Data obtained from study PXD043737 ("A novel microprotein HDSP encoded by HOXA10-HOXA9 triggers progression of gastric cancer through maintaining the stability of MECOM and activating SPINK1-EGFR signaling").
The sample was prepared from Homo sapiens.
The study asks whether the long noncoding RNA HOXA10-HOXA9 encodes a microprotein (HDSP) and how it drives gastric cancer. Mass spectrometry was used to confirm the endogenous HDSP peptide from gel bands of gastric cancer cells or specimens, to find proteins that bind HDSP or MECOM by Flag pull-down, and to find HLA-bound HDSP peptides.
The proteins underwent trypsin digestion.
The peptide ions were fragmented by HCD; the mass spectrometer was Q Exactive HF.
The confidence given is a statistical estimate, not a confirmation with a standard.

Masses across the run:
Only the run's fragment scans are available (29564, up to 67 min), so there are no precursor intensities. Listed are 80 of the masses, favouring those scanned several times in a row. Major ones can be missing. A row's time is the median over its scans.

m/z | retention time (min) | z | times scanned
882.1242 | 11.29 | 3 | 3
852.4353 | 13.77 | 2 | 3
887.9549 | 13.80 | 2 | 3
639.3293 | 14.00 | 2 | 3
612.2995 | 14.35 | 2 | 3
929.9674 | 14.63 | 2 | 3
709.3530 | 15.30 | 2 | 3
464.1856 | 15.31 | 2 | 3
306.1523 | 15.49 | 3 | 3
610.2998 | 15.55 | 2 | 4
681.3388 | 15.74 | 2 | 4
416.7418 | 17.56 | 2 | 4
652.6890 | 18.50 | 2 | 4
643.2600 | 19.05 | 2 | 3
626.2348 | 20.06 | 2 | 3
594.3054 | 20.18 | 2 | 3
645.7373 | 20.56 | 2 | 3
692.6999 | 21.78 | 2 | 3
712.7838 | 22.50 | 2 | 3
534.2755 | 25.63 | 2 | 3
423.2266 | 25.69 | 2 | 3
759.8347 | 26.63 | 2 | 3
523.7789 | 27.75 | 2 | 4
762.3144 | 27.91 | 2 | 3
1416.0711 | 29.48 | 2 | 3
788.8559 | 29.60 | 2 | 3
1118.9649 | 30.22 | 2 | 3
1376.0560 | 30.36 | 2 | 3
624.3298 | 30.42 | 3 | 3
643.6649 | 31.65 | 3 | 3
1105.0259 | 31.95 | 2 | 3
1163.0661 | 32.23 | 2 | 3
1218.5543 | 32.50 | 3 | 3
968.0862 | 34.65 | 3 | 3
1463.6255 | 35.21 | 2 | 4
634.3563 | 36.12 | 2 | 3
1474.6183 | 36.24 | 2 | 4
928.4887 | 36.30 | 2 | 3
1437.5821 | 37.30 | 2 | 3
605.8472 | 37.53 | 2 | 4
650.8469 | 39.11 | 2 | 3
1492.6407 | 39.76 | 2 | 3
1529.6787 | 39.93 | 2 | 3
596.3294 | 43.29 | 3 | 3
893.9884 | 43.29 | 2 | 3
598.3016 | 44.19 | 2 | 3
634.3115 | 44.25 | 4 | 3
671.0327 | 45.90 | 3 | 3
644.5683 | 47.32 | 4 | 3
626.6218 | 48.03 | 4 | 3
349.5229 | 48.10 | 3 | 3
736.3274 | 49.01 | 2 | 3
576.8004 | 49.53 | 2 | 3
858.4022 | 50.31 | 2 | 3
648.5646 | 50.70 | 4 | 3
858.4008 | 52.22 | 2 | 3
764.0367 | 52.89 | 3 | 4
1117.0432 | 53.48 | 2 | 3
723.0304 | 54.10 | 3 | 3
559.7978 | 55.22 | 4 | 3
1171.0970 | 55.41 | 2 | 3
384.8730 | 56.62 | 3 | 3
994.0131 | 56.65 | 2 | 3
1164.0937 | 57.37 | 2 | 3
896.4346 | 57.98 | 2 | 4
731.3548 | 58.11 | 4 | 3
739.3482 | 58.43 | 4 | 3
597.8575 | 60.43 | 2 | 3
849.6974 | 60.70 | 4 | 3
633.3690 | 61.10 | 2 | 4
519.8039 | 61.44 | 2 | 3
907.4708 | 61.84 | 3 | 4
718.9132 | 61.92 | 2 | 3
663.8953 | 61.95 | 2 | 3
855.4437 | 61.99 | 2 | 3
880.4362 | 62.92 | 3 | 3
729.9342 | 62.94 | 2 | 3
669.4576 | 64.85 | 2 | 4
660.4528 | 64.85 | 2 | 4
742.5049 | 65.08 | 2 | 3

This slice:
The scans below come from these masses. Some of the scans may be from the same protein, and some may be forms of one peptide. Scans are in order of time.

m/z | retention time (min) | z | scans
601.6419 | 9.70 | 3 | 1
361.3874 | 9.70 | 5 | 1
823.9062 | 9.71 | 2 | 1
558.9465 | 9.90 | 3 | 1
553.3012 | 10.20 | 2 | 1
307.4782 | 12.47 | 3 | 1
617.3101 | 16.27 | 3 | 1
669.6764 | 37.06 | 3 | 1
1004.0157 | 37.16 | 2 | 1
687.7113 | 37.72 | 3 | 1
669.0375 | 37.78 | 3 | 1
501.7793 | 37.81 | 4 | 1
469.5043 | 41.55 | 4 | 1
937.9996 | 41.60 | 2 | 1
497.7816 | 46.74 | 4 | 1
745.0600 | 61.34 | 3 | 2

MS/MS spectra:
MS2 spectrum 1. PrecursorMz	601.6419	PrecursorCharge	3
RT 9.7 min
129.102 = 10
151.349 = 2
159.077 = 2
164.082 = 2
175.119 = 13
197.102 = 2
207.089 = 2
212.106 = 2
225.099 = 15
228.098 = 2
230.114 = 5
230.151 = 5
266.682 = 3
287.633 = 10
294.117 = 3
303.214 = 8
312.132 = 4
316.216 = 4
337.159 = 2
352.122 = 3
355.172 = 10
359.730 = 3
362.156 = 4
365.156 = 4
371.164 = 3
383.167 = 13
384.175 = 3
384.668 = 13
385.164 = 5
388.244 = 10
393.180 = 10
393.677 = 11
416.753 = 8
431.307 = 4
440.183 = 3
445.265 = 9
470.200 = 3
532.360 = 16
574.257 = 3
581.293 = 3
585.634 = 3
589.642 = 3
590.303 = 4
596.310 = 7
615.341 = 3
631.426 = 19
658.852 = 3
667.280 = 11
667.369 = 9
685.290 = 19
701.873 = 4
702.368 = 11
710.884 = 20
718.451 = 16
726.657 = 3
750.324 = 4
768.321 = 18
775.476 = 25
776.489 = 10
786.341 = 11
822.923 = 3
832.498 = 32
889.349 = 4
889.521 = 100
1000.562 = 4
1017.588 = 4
ID: ASSHSSQTQGGGSVTKKR (99%)
From: Prelamin-A/C (LMNA, P02545)
Peak identities: b2 at 159.077, y1 at 175.119, int. SH-CO at 197.102, int. SH-H2O at 207.089, int. SH at 225.099, b3-H2O at 228.098, int. QT at 230.114, int. TK at 230.151, y4++ at 266.682, int. SSH-H2O at 294.117, y2 at 303.214, int. SSH at 312.132, y5++ at 316.216, a4 at 355.172, y6++ at 359.730, b4-H2O at 365.156, b4 at 383.167, b8-H2O++ at 384.668, b8-NH3++ at 385.164, y7++ at 388.244, b8++ at 393.677, y8++ at 416.753, y3 at 431.307, y9++ at 445.265, b5 at 470.200, y4 at 532.360, y12-NH3++ at 615.341, y5 at 631.426, y13-NH3++ at 658.852, b7-H2O at 667.280, y13++ at 667.369, b7 at 685.290, y14-H2O++ at 701.873, y14-NH3++ at 702.368, y14++ at 710.884, y6 at 718.451, b8-H2O at 768.321, y7 at 775.476, b8 at 786.341, y16++ at 822.923, y8 at 832.498, y9 at 889.521, y10-NH3 at 1000.562, y10 at 1017.588

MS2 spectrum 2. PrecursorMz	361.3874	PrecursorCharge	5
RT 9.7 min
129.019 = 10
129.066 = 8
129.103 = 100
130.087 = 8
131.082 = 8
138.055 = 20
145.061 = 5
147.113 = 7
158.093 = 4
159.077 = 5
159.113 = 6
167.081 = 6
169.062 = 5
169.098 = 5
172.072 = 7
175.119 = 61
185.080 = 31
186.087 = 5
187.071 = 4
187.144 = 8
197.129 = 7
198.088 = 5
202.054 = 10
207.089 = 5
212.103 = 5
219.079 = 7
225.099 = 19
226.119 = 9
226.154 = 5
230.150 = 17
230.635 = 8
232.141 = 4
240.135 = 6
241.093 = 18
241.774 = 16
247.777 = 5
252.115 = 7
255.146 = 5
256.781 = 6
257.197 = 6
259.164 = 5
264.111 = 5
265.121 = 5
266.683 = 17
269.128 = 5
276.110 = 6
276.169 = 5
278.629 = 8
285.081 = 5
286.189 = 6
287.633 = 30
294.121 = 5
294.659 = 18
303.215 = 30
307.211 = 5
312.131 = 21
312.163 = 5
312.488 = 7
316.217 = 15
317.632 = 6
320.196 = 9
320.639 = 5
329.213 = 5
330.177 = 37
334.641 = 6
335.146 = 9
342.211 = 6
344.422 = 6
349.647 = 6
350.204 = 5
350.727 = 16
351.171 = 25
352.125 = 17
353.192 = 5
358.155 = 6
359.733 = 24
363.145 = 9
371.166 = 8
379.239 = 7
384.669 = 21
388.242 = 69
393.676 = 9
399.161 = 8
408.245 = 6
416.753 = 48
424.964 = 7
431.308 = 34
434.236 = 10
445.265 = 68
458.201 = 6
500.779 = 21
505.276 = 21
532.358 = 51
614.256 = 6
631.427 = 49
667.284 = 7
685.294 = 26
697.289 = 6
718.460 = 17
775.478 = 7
Same neutral mass as scan 1, in a different charge state and at about the same time. The peaks in common include that scan's y5, y5++, y6, y6++, y7, y7++, y8++ and y9++.
ID: ASSHSSQTQGGGSVTKKR (99%)
From: Prelamin-A/C (LMNA, P02545)
Peak identities: a2 at 131.082, int. GS at 145.061, y1-NH3 at 158.093, b2 at 159.077, int. GGG at 172.072, y1 at 175.119, int. QG at 186.087, int. SH-H2O at 207.089, int. SH at 225.099, int. TK at 230.150, int. KK at 257.197, y7+++ at 259.164, y4++ at 266.683, y2-NH3 at 286.189, int. SSH-H2O at 294.121, y2 at 303.215, y5-H2O++ at 307.211, int. SSH at 312.131, y5++ at 316.217, y6-H2O++ at 350.727, y6++ at 359.733, y7-H2O++ at 379.239, b8-H2O++ at 384.669, y7++ at 388.242, b8++ at 393.676, int. SSHS at 399.161, y8-NH3++ at 408.245, y8++ at 416.753, y3 at 431.308, y9++ at 445.265, y10-NH3++ at 500.779, y4 at 532.358, y5 at 631.427, b7-H2O at 667.284, b7 at 685.294, y6 at 718.460, y7 at 775.478

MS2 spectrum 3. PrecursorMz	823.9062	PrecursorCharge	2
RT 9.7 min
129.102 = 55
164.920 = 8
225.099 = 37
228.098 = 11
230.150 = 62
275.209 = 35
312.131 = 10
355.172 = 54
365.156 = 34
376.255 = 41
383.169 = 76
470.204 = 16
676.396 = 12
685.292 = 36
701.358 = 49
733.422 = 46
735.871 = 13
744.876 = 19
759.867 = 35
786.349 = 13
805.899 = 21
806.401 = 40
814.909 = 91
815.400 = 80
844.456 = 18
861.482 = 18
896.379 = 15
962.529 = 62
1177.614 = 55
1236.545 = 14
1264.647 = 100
Relative to scan 2, the neutral mass is about 156.10 Da lighter. The peaks in common include scan 2's b7. Moved by the same mass: that scan's y3 to 275.209 (y2 here), y4 to 376.255 (y3 here).
ID: ASSHSSQTQGGGSVTKK (99%)
From: Prelamin-A/C (LMNA, P02545)
Peak identities: y1-H2O at 129.102, int. SH at 225.099, b3-H2O at 228.098, int. TK at 230.150, y2 at 275.209, int. SSH at 312.131, a4 at 355.172, b4-H2O at 365.156, y3 at 376.255, b4 at 383.169, b5 at 470.204, y7 at 676.396, b7 at 685.292, y14++ at 701.358, y8 at 733.422, y15-H2O++ at 735.871, y15++ at 744.876, b8 at 786.349, precursor-H2O++ at 814.909, precursor-NH3++ at 815.400, y9-NH3 at 844.456, y9 at 861.482, b9-H2O at 896.379, y10 at 962.529, y12 at 1177.614, y13 at 1264.647

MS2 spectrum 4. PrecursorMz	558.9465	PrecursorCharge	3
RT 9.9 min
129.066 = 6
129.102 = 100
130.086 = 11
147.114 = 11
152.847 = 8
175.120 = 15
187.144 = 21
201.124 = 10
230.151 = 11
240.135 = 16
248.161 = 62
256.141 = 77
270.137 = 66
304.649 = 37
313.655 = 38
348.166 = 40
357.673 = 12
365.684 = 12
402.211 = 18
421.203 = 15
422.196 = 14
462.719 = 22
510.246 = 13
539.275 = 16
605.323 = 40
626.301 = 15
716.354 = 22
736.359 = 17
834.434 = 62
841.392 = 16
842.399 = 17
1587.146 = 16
ID: RASSHSSQTQGGGSVTK (90%)
From: Prelamin-A/C (LMNA, P02545)
Peak identities: y1-H2O at 129.102, y1-NH3 at 130.086, y1 at 147.114, int. VT at 201.124, y2-H2O at 230.151, y2 at 248.161, b5++ at 270.137, b6-H2O++ at 304.649, b6++ at 313.655, b7-H2O++ at 348.166, b4 at 402.211, b8++ at 421.203, b9-H2O++ at 462.719, b5 at 539.275, y7 at 605.323, b6 at 626.301, y8-NH3 at 716.354, y9 at 834.434, b8 at 841.392, b8 iso1 at 842.399

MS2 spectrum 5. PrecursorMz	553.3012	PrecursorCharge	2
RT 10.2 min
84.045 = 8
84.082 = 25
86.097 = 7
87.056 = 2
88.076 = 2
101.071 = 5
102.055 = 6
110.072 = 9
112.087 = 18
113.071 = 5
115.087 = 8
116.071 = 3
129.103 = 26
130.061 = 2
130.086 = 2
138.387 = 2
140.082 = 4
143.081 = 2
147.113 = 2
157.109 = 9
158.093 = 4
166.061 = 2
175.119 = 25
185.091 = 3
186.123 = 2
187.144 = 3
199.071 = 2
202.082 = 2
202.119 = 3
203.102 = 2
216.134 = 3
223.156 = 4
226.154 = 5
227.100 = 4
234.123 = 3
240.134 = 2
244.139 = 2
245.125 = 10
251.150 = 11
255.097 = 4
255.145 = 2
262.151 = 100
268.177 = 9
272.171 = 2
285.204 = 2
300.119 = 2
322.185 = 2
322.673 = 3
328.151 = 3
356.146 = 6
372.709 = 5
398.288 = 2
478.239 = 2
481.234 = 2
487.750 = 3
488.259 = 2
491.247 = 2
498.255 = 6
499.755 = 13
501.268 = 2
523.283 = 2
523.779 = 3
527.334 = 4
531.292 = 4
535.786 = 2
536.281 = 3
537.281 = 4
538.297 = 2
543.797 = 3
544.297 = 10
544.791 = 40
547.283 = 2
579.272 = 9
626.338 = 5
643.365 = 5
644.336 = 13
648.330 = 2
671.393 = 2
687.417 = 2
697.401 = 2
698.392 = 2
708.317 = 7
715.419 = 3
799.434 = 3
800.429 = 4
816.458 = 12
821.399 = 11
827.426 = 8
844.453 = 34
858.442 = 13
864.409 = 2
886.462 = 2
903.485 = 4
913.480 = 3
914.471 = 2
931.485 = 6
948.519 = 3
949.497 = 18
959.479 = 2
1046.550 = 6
ID: RKLESTESR (99%)
From: Prelamin-A/C (LMNA, P02545)
Peak identities: imm E-H2O at 84.045, imm K-NH3 at 84.082, imm L/I at 86.097, imm E at 102.055, imm R-NH3 at 112.087, y1-H2O at 157.109, y1-NH3 at 158.093, y1 at 175.119, y2-H2O at 244.139, y2-NH3 at 245.125, y2 at 262.151, b2-NH3 at 268.177, b2 at 285.204, b3 at 398.288, b4 at 527.334, precursor-H2O++ at 544.297, precursor-NH3++ at 544.791, y5 at 579.272, b6-H2O at 697.401, y6 at 708.317, a7 at 816.458, y7 at 821.399, b7-NH3 at 827.426, b7 at 844.453, a8 at 903.485, b8-H2O at 913.480, b8 at 931.485, y8 at 949.497

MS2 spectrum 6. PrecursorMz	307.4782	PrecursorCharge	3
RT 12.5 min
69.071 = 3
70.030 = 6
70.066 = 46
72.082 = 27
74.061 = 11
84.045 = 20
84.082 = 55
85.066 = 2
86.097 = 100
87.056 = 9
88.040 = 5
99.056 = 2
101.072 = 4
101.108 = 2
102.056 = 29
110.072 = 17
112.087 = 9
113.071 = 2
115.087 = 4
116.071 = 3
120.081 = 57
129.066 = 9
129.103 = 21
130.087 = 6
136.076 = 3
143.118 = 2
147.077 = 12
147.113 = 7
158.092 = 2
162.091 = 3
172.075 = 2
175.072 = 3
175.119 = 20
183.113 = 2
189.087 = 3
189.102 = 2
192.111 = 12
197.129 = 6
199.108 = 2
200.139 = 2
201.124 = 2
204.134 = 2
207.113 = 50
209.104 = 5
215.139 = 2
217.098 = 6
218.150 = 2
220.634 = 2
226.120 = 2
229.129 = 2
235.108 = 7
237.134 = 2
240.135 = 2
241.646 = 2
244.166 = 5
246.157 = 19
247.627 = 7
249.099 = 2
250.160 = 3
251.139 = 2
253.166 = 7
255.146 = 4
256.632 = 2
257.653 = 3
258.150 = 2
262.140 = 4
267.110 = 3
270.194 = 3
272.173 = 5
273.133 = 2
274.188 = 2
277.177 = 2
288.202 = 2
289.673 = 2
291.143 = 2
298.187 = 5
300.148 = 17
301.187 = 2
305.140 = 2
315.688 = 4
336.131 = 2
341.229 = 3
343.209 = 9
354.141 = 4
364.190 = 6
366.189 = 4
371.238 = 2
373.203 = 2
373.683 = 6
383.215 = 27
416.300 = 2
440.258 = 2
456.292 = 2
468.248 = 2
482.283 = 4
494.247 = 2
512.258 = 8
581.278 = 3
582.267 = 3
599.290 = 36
ID: SSFSQ[+0.9840]HAR (99%)
From: Prelamin-A/C (LMNA, P02545)
Peak identities: imm H at 110.072, imm R-NH3 at 112.087, imm F at 120.081, a2 at 147.077, y1-NH3 at 158.092, b2 at 175.072, y1 at 175.119, y3++ at 192.111, y2-NH3 at 229.129, y2 at 246.157, y4++ at 256.632, y5-H2O++ at 291.143, y5++ at 300.148, int. SQ[+0.9840]H-H2O at 336.131, int. SQ[+0.9840]H at 354.141, y3-NH3 at 366.189, y6++ at 373.683, y3 at 383.215, y4-H2O at 494.247, y4 at 512.258, y5-H2O at 581.278, y5-NH3 at 582.267, y5 at 599.290

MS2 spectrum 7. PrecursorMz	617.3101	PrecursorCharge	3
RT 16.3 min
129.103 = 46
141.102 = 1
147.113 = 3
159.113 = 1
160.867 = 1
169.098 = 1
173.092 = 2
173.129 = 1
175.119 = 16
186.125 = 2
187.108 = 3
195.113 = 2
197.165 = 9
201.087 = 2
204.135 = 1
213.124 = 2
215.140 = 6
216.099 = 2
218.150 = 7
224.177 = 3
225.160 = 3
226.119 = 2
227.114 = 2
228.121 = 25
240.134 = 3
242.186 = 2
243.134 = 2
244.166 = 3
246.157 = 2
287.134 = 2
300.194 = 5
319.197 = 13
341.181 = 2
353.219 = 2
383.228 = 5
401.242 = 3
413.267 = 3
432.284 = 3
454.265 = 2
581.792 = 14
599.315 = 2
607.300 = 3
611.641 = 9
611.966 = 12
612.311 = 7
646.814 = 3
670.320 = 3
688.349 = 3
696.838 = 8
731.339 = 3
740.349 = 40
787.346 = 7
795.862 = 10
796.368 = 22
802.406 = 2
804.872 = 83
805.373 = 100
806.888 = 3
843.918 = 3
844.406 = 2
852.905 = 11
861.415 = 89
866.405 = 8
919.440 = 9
ID: KLESTESRSSFSQHAR (99%)
From: Prelamin-A/C (LMNA, P02545)
Peak identities: y1 at 175.119, int. LE-CO at 215.140, int. SQ at 216.099, b2-H2O at 224.177, b2-NH3 at 225.160, b2 at 242.186, int. LE at 243.134, y2 at 246.157, b3-H2O at 353.219, y10++ at 581.792, precursor-NH3+++ at 611.641, b12++ at 670.320, b6 at 688.349, y12++ at 696.838, y13-H2O++ at 731.339, y13++ at 740.349, y14-H2O++ at 795.862, y14-NH3++ at 796.368, y14++ at 804.872, y14++ iso1 at 805.373, y15-NH3++ at 852.905, y15++ at 861.415, y8 at 919.440

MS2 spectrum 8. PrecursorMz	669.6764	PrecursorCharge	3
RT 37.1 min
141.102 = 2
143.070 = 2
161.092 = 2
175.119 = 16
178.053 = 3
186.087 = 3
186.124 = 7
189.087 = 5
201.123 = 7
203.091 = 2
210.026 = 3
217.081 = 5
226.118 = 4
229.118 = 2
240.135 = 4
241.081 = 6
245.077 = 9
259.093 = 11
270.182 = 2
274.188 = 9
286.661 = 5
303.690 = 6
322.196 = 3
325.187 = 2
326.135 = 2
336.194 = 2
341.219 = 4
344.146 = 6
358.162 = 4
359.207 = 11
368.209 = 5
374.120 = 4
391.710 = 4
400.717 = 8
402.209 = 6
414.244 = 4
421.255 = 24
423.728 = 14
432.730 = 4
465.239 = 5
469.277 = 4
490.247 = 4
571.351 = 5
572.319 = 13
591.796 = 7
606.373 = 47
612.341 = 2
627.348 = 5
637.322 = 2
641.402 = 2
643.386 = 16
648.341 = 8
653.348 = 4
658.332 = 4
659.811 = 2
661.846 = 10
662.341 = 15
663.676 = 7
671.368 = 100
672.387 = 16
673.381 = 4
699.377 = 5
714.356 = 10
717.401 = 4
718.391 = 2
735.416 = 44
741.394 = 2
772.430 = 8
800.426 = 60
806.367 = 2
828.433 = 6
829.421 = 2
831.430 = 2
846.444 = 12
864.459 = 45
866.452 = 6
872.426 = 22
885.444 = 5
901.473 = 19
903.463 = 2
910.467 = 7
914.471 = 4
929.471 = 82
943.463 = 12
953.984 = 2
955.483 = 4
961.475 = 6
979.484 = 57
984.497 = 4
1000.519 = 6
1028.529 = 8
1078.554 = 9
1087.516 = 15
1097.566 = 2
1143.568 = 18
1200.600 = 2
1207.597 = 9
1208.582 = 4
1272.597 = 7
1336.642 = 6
ID: TSGRVAVEEVDEEGKFVR (99%)
From: Prelamin-A/C (LMNA, P02545)
Peak identities: a2 at 161.092, y1 at 175.119, int. GK at 186.124, b2 at 189.087, int. VE-CO at 201.123, int. DE-CO at 217.081, int. VE at 229.118, int. EE-H2O at 241.081, int. DE at 245.077, int. EE at 259.093, int. VAV at 270.182, y2 at 274.188, b6++ at 286.661, y5++ at 303.690, int. EVD-H2O at 326.135, b7++ at 336.194, int. EVD at 344.146, int. VEE at 358.162, y6-H2O++ at 359.207, y6++ at 368.209, int. DEE at 374.120, b8-H2O++ at 391.710, b8++ at 400.717, b4 at 402.209, y3 at 421.255, y7-H2O++ at 423.728, y7++ at 432.730, b9++ at 465.239, y8++ at 490.247, b6 at 572.319, y5 at 606.373, y11-H2O++ at 659.811, precursor-H2O+++ at 663.676, y6-H2O at 717.401, y6-NH3 at 718.391, y6 at 735.416, a8 at 772.430, b8 at 800.426, y7-H2O at 846.444, y7 at 864.459, a9 at 901.473, b9 at 929.471, y8-H2O at 961.475, y8 at 979.484, b10 at 1028.529, y9 at 1078.554, b11 at 1143.568, y10 at 1207.597, b12 at 1272.597, y11 at 1336.642

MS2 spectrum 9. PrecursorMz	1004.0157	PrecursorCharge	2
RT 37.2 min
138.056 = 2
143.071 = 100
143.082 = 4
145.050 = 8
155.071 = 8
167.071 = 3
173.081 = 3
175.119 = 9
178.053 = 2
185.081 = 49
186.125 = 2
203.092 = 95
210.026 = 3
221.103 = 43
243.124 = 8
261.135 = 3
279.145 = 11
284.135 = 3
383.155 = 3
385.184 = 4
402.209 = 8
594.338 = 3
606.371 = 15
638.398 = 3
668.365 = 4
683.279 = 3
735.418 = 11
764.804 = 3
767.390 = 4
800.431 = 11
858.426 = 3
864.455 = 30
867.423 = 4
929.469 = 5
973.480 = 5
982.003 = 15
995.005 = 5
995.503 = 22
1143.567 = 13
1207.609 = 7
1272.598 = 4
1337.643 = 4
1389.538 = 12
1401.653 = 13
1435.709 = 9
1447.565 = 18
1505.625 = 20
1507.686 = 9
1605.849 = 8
Same neutral mass as scan 8, in a different charge state and at about the same time. Recurring here: scan 8's b9, b11, b12, y1, y5, y6, y7 and y10.
ID: TSGRVAVEEVDEEGKFVR (99%)
From: Prelamin-A/C (LMNA, P02545)
Peak identities: y1 at 175.119, b4-NH3 at 385.184, b4 at 402.209, y5 at 606.371, y6 at 735.418, b8 at 800.431, b16-H2O++ at 858.426, y7 at 864.455, b16++ at 867.423, b9 at 929.469, precursor-H2O++ at 995.005, precursor-NH3++ at 995.503, b11 at 1143.567, y10 at 1207.609, b12 at 1272.598, b13 at 1401.653, y12 at 1435.709

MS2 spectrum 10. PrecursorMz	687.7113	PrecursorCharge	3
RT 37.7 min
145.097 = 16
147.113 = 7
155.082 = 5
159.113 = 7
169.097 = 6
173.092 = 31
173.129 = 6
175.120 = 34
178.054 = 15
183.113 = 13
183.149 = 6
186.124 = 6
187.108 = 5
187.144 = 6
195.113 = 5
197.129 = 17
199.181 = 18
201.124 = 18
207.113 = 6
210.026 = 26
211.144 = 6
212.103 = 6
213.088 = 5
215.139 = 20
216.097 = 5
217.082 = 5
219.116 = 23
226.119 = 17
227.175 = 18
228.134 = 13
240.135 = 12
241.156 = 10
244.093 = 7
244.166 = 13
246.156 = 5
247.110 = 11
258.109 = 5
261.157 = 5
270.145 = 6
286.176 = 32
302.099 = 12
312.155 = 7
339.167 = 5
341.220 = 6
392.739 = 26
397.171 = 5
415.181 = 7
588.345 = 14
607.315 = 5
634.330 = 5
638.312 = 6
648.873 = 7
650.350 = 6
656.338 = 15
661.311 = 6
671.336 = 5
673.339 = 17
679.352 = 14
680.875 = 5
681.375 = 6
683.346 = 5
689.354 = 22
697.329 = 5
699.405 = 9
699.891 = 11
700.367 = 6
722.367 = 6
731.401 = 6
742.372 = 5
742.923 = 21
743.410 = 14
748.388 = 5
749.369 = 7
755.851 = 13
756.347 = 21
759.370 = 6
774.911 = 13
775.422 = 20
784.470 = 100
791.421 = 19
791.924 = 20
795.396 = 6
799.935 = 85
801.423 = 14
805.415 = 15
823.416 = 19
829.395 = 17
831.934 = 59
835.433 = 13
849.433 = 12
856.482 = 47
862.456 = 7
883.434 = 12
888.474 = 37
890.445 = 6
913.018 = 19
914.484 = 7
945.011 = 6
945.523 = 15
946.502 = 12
ID: TALINSTGEEVAM[+15.9949]RK[+57.0215]LVR (20%) or TALINSTGE[+57.0215]EVAM[+15.9949]RKLVR (10%) or TALINSTGEE[+57.0215]VAM[+15.9949]RKLVR (10%)
From: Prelamin-A/C (LMNA, P02545), if the peptide is right
Peak identities, assuming the first: a2 at 145.097, b2-H2O at 155.082, b2 at 173.092, y1 at 175.120, b3 at 286.176, y11-CH4SO++ at 648.873, y11++ at 680.875, y11++ iso1 at 681.375, y12++ at 731.401, y13++ at 774.911, y14-CH4SO++ at 799.935, y14-NH3++ at 823.416, y14++ at 831.934, y15-CH4SO++ at 856.482, y15++ at 888.474, y16-CH4SO++ at 913.018, y16++ at 945.011

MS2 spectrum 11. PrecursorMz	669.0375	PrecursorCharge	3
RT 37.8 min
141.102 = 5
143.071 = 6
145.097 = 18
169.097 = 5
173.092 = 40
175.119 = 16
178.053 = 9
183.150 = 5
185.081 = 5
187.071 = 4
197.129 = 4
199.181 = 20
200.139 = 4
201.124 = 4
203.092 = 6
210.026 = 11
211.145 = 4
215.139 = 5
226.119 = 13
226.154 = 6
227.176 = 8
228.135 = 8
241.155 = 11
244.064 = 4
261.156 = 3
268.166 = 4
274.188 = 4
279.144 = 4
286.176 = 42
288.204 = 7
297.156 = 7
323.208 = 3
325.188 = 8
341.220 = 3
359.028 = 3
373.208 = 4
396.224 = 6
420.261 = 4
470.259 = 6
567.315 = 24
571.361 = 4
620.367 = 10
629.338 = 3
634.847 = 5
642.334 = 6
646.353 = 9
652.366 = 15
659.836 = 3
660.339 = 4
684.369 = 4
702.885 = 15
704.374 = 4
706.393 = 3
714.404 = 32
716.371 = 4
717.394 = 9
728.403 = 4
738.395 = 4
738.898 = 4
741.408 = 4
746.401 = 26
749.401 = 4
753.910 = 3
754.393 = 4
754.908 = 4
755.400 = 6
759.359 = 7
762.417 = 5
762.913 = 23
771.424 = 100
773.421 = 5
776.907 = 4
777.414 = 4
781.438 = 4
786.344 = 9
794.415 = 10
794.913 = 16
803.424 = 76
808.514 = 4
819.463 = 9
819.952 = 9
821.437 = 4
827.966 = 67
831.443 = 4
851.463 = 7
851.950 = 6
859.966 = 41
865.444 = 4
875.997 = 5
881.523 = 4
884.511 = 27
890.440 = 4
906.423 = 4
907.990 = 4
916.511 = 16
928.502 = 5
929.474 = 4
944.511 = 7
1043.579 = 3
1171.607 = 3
ID: TALINSTGEEVAM[+15.9949]RKLVR with an M+1 precursor (90%)
From: Prelamin-A/C (LMNA, P02545)
Peak identities: a2 at 145.097, b2 at 173.092, y1 at 175.119, b3-H2O at 268.166, y2 at 274.188, b3 at 286.176, int. LIN at 341.220, y11-CH4SO++ at 620.367, y11++ at 652.366, y12++ at 702.885, y13-CH4SO++ at 714.404, y13++ at 746.401, y14-CH4SO++ at 771.424, y14-H2O++ at 794.415, y14-NH3++ at 794.913, y14++ at 803.424, y15-CH4SO++ at 827.966, y15++ at 859.966, y16-CH4SO++ at 884.511, y16-NH3++ at 907.990, y16++ at 916.511

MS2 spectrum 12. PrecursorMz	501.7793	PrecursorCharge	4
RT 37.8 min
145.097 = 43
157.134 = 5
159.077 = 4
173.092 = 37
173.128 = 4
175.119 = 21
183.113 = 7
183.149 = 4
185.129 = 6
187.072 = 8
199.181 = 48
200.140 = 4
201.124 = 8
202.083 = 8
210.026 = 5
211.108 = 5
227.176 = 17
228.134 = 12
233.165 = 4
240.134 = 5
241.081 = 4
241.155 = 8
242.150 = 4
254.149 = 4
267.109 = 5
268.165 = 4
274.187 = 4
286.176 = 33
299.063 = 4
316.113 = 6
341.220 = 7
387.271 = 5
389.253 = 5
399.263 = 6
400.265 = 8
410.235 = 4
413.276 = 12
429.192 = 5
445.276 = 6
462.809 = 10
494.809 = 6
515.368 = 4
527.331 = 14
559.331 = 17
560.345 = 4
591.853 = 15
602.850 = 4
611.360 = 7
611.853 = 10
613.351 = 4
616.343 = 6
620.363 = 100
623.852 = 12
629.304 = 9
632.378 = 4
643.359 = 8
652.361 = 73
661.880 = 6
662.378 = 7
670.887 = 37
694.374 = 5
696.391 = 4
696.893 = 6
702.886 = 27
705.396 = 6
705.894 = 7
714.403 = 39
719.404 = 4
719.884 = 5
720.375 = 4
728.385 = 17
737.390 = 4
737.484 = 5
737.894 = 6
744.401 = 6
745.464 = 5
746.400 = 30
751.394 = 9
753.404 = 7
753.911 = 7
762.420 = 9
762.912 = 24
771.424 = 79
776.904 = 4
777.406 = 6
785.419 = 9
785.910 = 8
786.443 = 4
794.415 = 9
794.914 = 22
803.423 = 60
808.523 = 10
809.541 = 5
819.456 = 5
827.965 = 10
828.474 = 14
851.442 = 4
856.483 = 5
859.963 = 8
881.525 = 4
ID: TALINSTGEEVAM[+15.9949]RKLVR (99%)
From: Prelamin-A/C (LMNA, P02545)
Peak identities: a2 at 145.097, b2 at 173.092, y1 at 175.119, b3-H2O at 268.165, y2 at 274.187, b3 at 286.176, int. GEE at 316.113, int. LIN at 341.220, y3 at 387.271, b4 at 399.263, y7-CH4SO++ at 413.276, y7++ at 445.276, y8-CH4SO++ at 462.809, y8++ at 494.809, y4 at 515.368, y9-CH4SO++ at 527.331, y9++ at 559.331, y10-CH4SO++ at 591.853, y11-CH4SO++ at 620.363, y10++ at 623.852, y11-H2O++ at 643.359, y11++ at 652.361, y12-CH4SO++ at 670.887, y12-NH3++ at 694.374, y12++ at 702.886, y13-CH4SO++ at 714.403, y13-H2O++ at 737.390, y13-NH3++ at 737.894, y13++ at 746.400, y14-CH4SO++ at 771.424, y14-H2O++ at 794.415, y14-NH3++ at 794.914, y14++ at 803.423, y15-CH4SO++ at 827.965, y15-CH4SO++ iso1 at 828.474, y15++ at 859.963

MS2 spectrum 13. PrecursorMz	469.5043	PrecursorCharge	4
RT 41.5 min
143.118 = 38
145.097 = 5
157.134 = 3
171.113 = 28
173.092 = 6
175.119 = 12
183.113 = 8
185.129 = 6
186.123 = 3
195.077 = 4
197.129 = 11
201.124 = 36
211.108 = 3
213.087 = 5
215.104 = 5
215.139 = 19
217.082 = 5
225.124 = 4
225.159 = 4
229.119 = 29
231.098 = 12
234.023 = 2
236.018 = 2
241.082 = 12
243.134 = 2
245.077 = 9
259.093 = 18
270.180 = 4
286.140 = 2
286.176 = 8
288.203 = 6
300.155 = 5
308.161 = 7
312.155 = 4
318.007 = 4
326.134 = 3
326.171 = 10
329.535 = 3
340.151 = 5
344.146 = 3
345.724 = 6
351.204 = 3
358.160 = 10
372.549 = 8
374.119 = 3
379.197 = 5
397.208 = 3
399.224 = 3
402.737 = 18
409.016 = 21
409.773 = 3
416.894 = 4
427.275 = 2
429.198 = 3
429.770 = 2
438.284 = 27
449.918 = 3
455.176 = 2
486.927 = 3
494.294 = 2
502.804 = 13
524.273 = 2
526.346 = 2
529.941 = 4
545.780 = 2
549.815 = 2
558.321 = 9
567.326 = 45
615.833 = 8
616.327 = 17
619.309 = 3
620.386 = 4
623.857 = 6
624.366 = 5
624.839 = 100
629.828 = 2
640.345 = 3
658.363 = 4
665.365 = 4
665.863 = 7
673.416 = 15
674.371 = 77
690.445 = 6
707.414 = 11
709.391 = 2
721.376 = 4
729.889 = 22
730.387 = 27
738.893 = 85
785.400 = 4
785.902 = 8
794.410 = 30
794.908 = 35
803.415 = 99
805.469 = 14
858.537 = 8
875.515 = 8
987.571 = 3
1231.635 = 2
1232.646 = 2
ID: VAVEEVDEEGKFVRLR (99%)
From: Prelamin-A/C (LMNA, P02545)
Peak identities: a2 at 143.118, b2 at 171.113, y1 at 175.119, int. GK at 186.123, int. VE-CO at 201.124, int. VE-H2O at 211.108, int. VD at 215.104, int. DE-CO at 217.082, int. VE at 229.119, int. EE-CO at 231.098, int. EE-H2O at 241.082, int. DE at 245.077, int. EE at 259.093, b3 at 270.180, y2 at 288.203, int. AVE at 300.155, int. EVD-H2O at 326.134, int. VEE-H2O at 340.151, int. EVD at 344.146, y5++ at 345.724, int. VEE at 358.160, int. DEE at 374.119, b4 at 399.224, y6++ at 409.773, y10+++ at 416.894, y3-NH3 at 427.275, int. AVEE at 429.198, y7-NH3++ at 429.770, y7++ at 438.284, y11+++ at 449.918, y8-NH3++ at 494.294, y8++ at 502.804, y4-NH3 at 526.346, b14+++ at 529.941, y9-H2O++ at 558.321, y9++ at 567.326, y10-H2O++ at 615.833, y10-NH3++ at 616.327, y10++ at 624.839, y11-H2O++ at 665.365, y11-NH3++ at 665.863, y5-NH3 at 673.416, y11++ at 674.371, y5 at 690.445, y12-H2O++ at 729.889, y12-NH3++ at 730.387, y12++ at 738.893, b14-H2O++ at 785.400, b14-H2O++ iso1 at 785.902, b14++ at 794.410, y13-NH3++ at 794.908, y13++ at 803.415, y7-NH3 at 858.537, y8-NH3 at 987.571, y10-NH3 at 1231.635, y10-NH3 iso1 at 1232.646

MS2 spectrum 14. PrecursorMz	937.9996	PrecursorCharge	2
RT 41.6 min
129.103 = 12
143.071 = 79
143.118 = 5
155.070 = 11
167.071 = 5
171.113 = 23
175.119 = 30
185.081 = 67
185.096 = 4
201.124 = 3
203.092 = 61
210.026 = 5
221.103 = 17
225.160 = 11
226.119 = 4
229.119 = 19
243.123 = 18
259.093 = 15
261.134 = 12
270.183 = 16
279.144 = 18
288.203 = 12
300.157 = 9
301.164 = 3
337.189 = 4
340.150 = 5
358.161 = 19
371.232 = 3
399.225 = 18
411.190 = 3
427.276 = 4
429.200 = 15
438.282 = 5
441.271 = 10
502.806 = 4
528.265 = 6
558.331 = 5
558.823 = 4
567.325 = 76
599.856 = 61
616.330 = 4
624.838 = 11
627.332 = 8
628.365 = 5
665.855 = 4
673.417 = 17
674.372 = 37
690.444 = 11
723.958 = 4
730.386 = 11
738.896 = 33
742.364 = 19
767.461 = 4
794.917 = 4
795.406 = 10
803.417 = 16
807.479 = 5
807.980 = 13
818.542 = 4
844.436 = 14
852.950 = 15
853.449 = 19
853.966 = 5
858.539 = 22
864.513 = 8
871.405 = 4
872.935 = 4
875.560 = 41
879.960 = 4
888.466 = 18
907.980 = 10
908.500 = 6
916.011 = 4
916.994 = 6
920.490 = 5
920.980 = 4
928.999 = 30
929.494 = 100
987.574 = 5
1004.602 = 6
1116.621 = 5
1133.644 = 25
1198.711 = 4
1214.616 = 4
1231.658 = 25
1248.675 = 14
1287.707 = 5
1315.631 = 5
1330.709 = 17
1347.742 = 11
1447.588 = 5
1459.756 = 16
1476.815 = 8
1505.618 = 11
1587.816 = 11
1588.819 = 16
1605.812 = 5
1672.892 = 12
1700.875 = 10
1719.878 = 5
Same neutral mass as scan 13, in a different charge state and at about the same time. Shared peaks include that scan's y2, y5, y8++, y9++, y10++, y11++, y12++ and y13++.
ID: VAVEEVDEEGKFVRLR (99%)
From: Prelamin-A/C (LMNA, P02545)
Peak identities: a2 at 143.118, b2 at 171.113, y1 at 175.119, int. VE-CO at 201.124, int. VE at 229.119, int. EE at 259.093, b3 at 270.183, y2 at 288.203, int. AVE at 300.157, int. VEE-H2O at 340.150, int. VEE at 358.161, a4 at 371.232, b4 at 399.225, y3-NH3 at 427.276, int. AVEE at 429.200, y8++ at 502.806, b5 at 528.265, y9++ at 567.325, y10-NH3++ at 616.330, y10++ at 624.838, b6 at 627.332, y11-NH3++ at 665.855, y5-NH3 at 673.417, y11++ at 674.372, y5 at 690.444, y12-NH3++ at 730.386, y12++ at 738.896, b7 at 742.364, y13++ at 803.417, y6 at 818.542, y14-NH3++ at 844.436, y14++ at 852.950, y14++ iso1 at 853.449, y7-NH3 at 858.539, b8 at 871.405, y7 at 875.560, y15-NH3++ at 879.960, y15++ at 888.466, precursor-H2O++ at 928.999, precursor-NH3++ at 929.494, y8-NH3 at 987.574, y8 at 1004.602, y9-NH3 at 1116.621, y9 at 1133.644, y10-NH3 at 1231.658, y10 at 1248.675, y11-NH3 at 1330.709, y11 at 1347.742, y12-NH3 at 1459.756, b14 at 1587.816, b14 iso1 at 1588.819, y13 at 1605.812, a15 at 1672.892, b15 at 1700.875

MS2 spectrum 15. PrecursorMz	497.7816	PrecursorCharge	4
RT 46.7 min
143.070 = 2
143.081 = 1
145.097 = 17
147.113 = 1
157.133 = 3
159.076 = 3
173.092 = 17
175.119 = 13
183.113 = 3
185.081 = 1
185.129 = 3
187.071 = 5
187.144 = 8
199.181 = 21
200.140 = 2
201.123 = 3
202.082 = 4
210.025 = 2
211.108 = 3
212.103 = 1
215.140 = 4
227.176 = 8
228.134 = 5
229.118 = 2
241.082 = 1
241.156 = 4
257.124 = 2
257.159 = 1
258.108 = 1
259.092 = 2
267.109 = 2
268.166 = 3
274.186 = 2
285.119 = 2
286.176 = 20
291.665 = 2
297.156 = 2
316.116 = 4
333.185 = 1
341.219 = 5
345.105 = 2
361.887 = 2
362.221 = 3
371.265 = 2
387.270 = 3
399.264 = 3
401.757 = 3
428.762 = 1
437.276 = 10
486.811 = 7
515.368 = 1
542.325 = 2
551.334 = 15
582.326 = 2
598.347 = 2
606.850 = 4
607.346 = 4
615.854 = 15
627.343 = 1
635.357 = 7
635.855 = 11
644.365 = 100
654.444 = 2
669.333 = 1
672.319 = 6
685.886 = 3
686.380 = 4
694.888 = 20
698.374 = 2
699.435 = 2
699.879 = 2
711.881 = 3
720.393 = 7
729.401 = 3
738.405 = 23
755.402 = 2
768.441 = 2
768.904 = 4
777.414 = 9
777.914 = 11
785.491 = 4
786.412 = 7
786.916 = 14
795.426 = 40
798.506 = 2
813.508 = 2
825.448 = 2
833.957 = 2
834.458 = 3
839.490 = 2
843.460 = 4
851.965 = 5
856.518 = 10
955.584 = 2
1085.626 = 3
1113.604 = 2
Relative to scan 12, this peptide measures about 15.99 Da lighter. The peaks in common include that scan's b2, b3, b4, y1, y2, y3 and y4. Moved by the same mass, divided by the ion's charge: that scan's y7++ to 437.276, y8++ to 486.811, y9++ to 551.334, y10++ to 615.854, y11++ to 644.365.
ID: TALINSTGEEVAMRKLVR (99%)
From: Prelamin-A/C (LMNA, P02545)
Peak identities: a2 at 145.097, int. AL-CO at 157.133, int. TG at 159.076, b2 at 173.092, y1 at 175.119, int. AL at 185.129, int. GE at 187.071, int. LI-CO at 199.181, int. IN-CO at 200.140, int. EV-CO at 201.123, int. NS at 202.082, int. EV-H2O at 211.108, int. LI at 227.176, int. IN at 228.134, int. EV at 229.118, int. EE-H2O at 241.082, y2-NH3 at 257.159, int. EE at 259.092, b3-H2O at 268.166, y2 at 274.186, b3 at 286.176, int. GEE at 316.116, int. LIN at 341.219, a4 at 371.265, y3 at 387.270, b4 at 399.264, y6++ at 401.757, y7-NH3++ at 428.762, y7++ at 437.276, y8++ at 486.811, y4 at 515.368, y9-H2O++ at 542.325, y9++ at 551.334, b6-H2O at 582.326, y10-H2O++ at 606.850, y10-NH3++ at 607.346, y10++ at 615.854, y11-H2O++ at 635.357, y11-NH3++ at 635.855, y11++ at 644.365, y5-NH3 at 654.444, y12-H2O++ at 685.886, y12-NH3++ at 686.380, y12++ at 694.888, y13-H2O++ at 729.401, y13++ at 738.405, y14-NH3++ at 786.916, y14++ at 795.426, y15-NH3++ at 843.460, y15++ at 851.965, y7-NH3 at 856.518, y8-NH3 at 955.584

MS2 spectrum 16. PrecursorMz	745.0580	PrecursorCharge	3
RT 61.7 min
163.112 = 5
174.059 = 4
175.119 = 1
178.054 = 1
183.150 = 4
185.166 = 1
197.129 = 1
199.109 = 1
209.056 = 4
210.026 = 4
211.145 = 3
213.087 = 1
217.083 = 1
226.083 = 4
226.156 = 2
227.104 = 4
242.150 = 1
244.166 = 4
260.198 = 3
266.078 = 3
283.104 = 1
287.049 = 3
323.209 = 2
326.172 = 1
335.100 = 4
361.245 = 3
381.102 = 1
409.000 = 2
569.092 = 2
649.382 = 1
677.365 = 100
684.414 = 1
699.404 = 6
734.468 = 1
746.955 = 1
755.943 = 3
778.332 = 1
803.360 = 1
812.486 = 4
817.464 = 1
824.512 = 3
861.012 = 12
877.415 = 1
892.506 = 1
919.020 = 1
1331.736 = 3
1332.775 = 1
ID: [-17.0265]-QNGDDPLLTYRFPPKFTLK (90%)
From: Prelamin-A/C (LMNA, P02545)
Peak identities: b2-NH3 at 209.056, b2 at 226.083, y2 at 260.198, b3-NH3 at 266.078, b3 at 283.104, y3 at 361.245, b4-NH3 at 381.102, y11++ at 699.404, y12++ at 755.943, y13++ at 812.486, y14++ at 861.012

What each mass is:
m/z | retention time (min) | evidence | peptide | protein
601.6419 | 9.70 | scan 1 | ASSHSSQTQGGGSVTKKR | LMNA
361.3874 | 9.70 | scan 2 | ASSHSSQTQGGGSVTKKR | LMNA
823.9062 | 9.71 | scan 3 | ASSHSSQTQGGGSVTKK | LMNA
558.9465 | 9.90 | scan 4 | RASSHSSQTQGGGSVTK | LMNA
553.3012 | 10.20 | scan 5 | RKLESTESR | LMNA
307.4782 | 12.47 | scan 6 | SSFSQ[+0.9840]HAR | LMNA
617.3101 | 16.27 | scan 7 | KLESTESRSSFSQHAR | LMNA
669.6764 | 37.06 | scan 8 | TSGRVAVEEVDEEGKFVR | LMNA
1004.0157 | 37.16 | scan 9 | TSGRVAVEEVDEEGKFVR | LMNA
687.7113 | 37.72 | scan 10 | TALINSTGEEVAM[+15.9949]RK[+57.0215]LVR (only a guess) | LMNA, if the peptide is right
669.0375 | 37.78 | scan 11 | TALINSTGEEVAM[+15.9949]RKLVR with an M+1 precursor | LMNA
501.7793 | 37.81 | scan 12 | TALINSTGEEVAM[+15.9949]RKLVR | LMNA
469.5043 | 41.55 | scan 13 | VAVEEVDEEGKFVRLR | LMNA
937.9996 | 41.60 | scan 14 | VAVEEVDEEGKFVRLR | LMNA
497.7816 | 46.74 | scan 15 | TALINSTGEEVAMRKLVR | LMNA
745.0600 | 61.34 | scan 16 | [-17.0265]-QNGDDPLLTYRFPPKFTLK | LMNA

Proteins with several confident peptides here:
- Scans 1, 2, 3, 4, 5, 6, 7, 8, 9, 11, 12, 13, 14, 15 and 16: 10 peptides of Prelamin-A/C (LMNA, P02545). These scans cover residues 401-455, 472-490 and 528-545 of its 664 residues. Scan 10 may belong here too.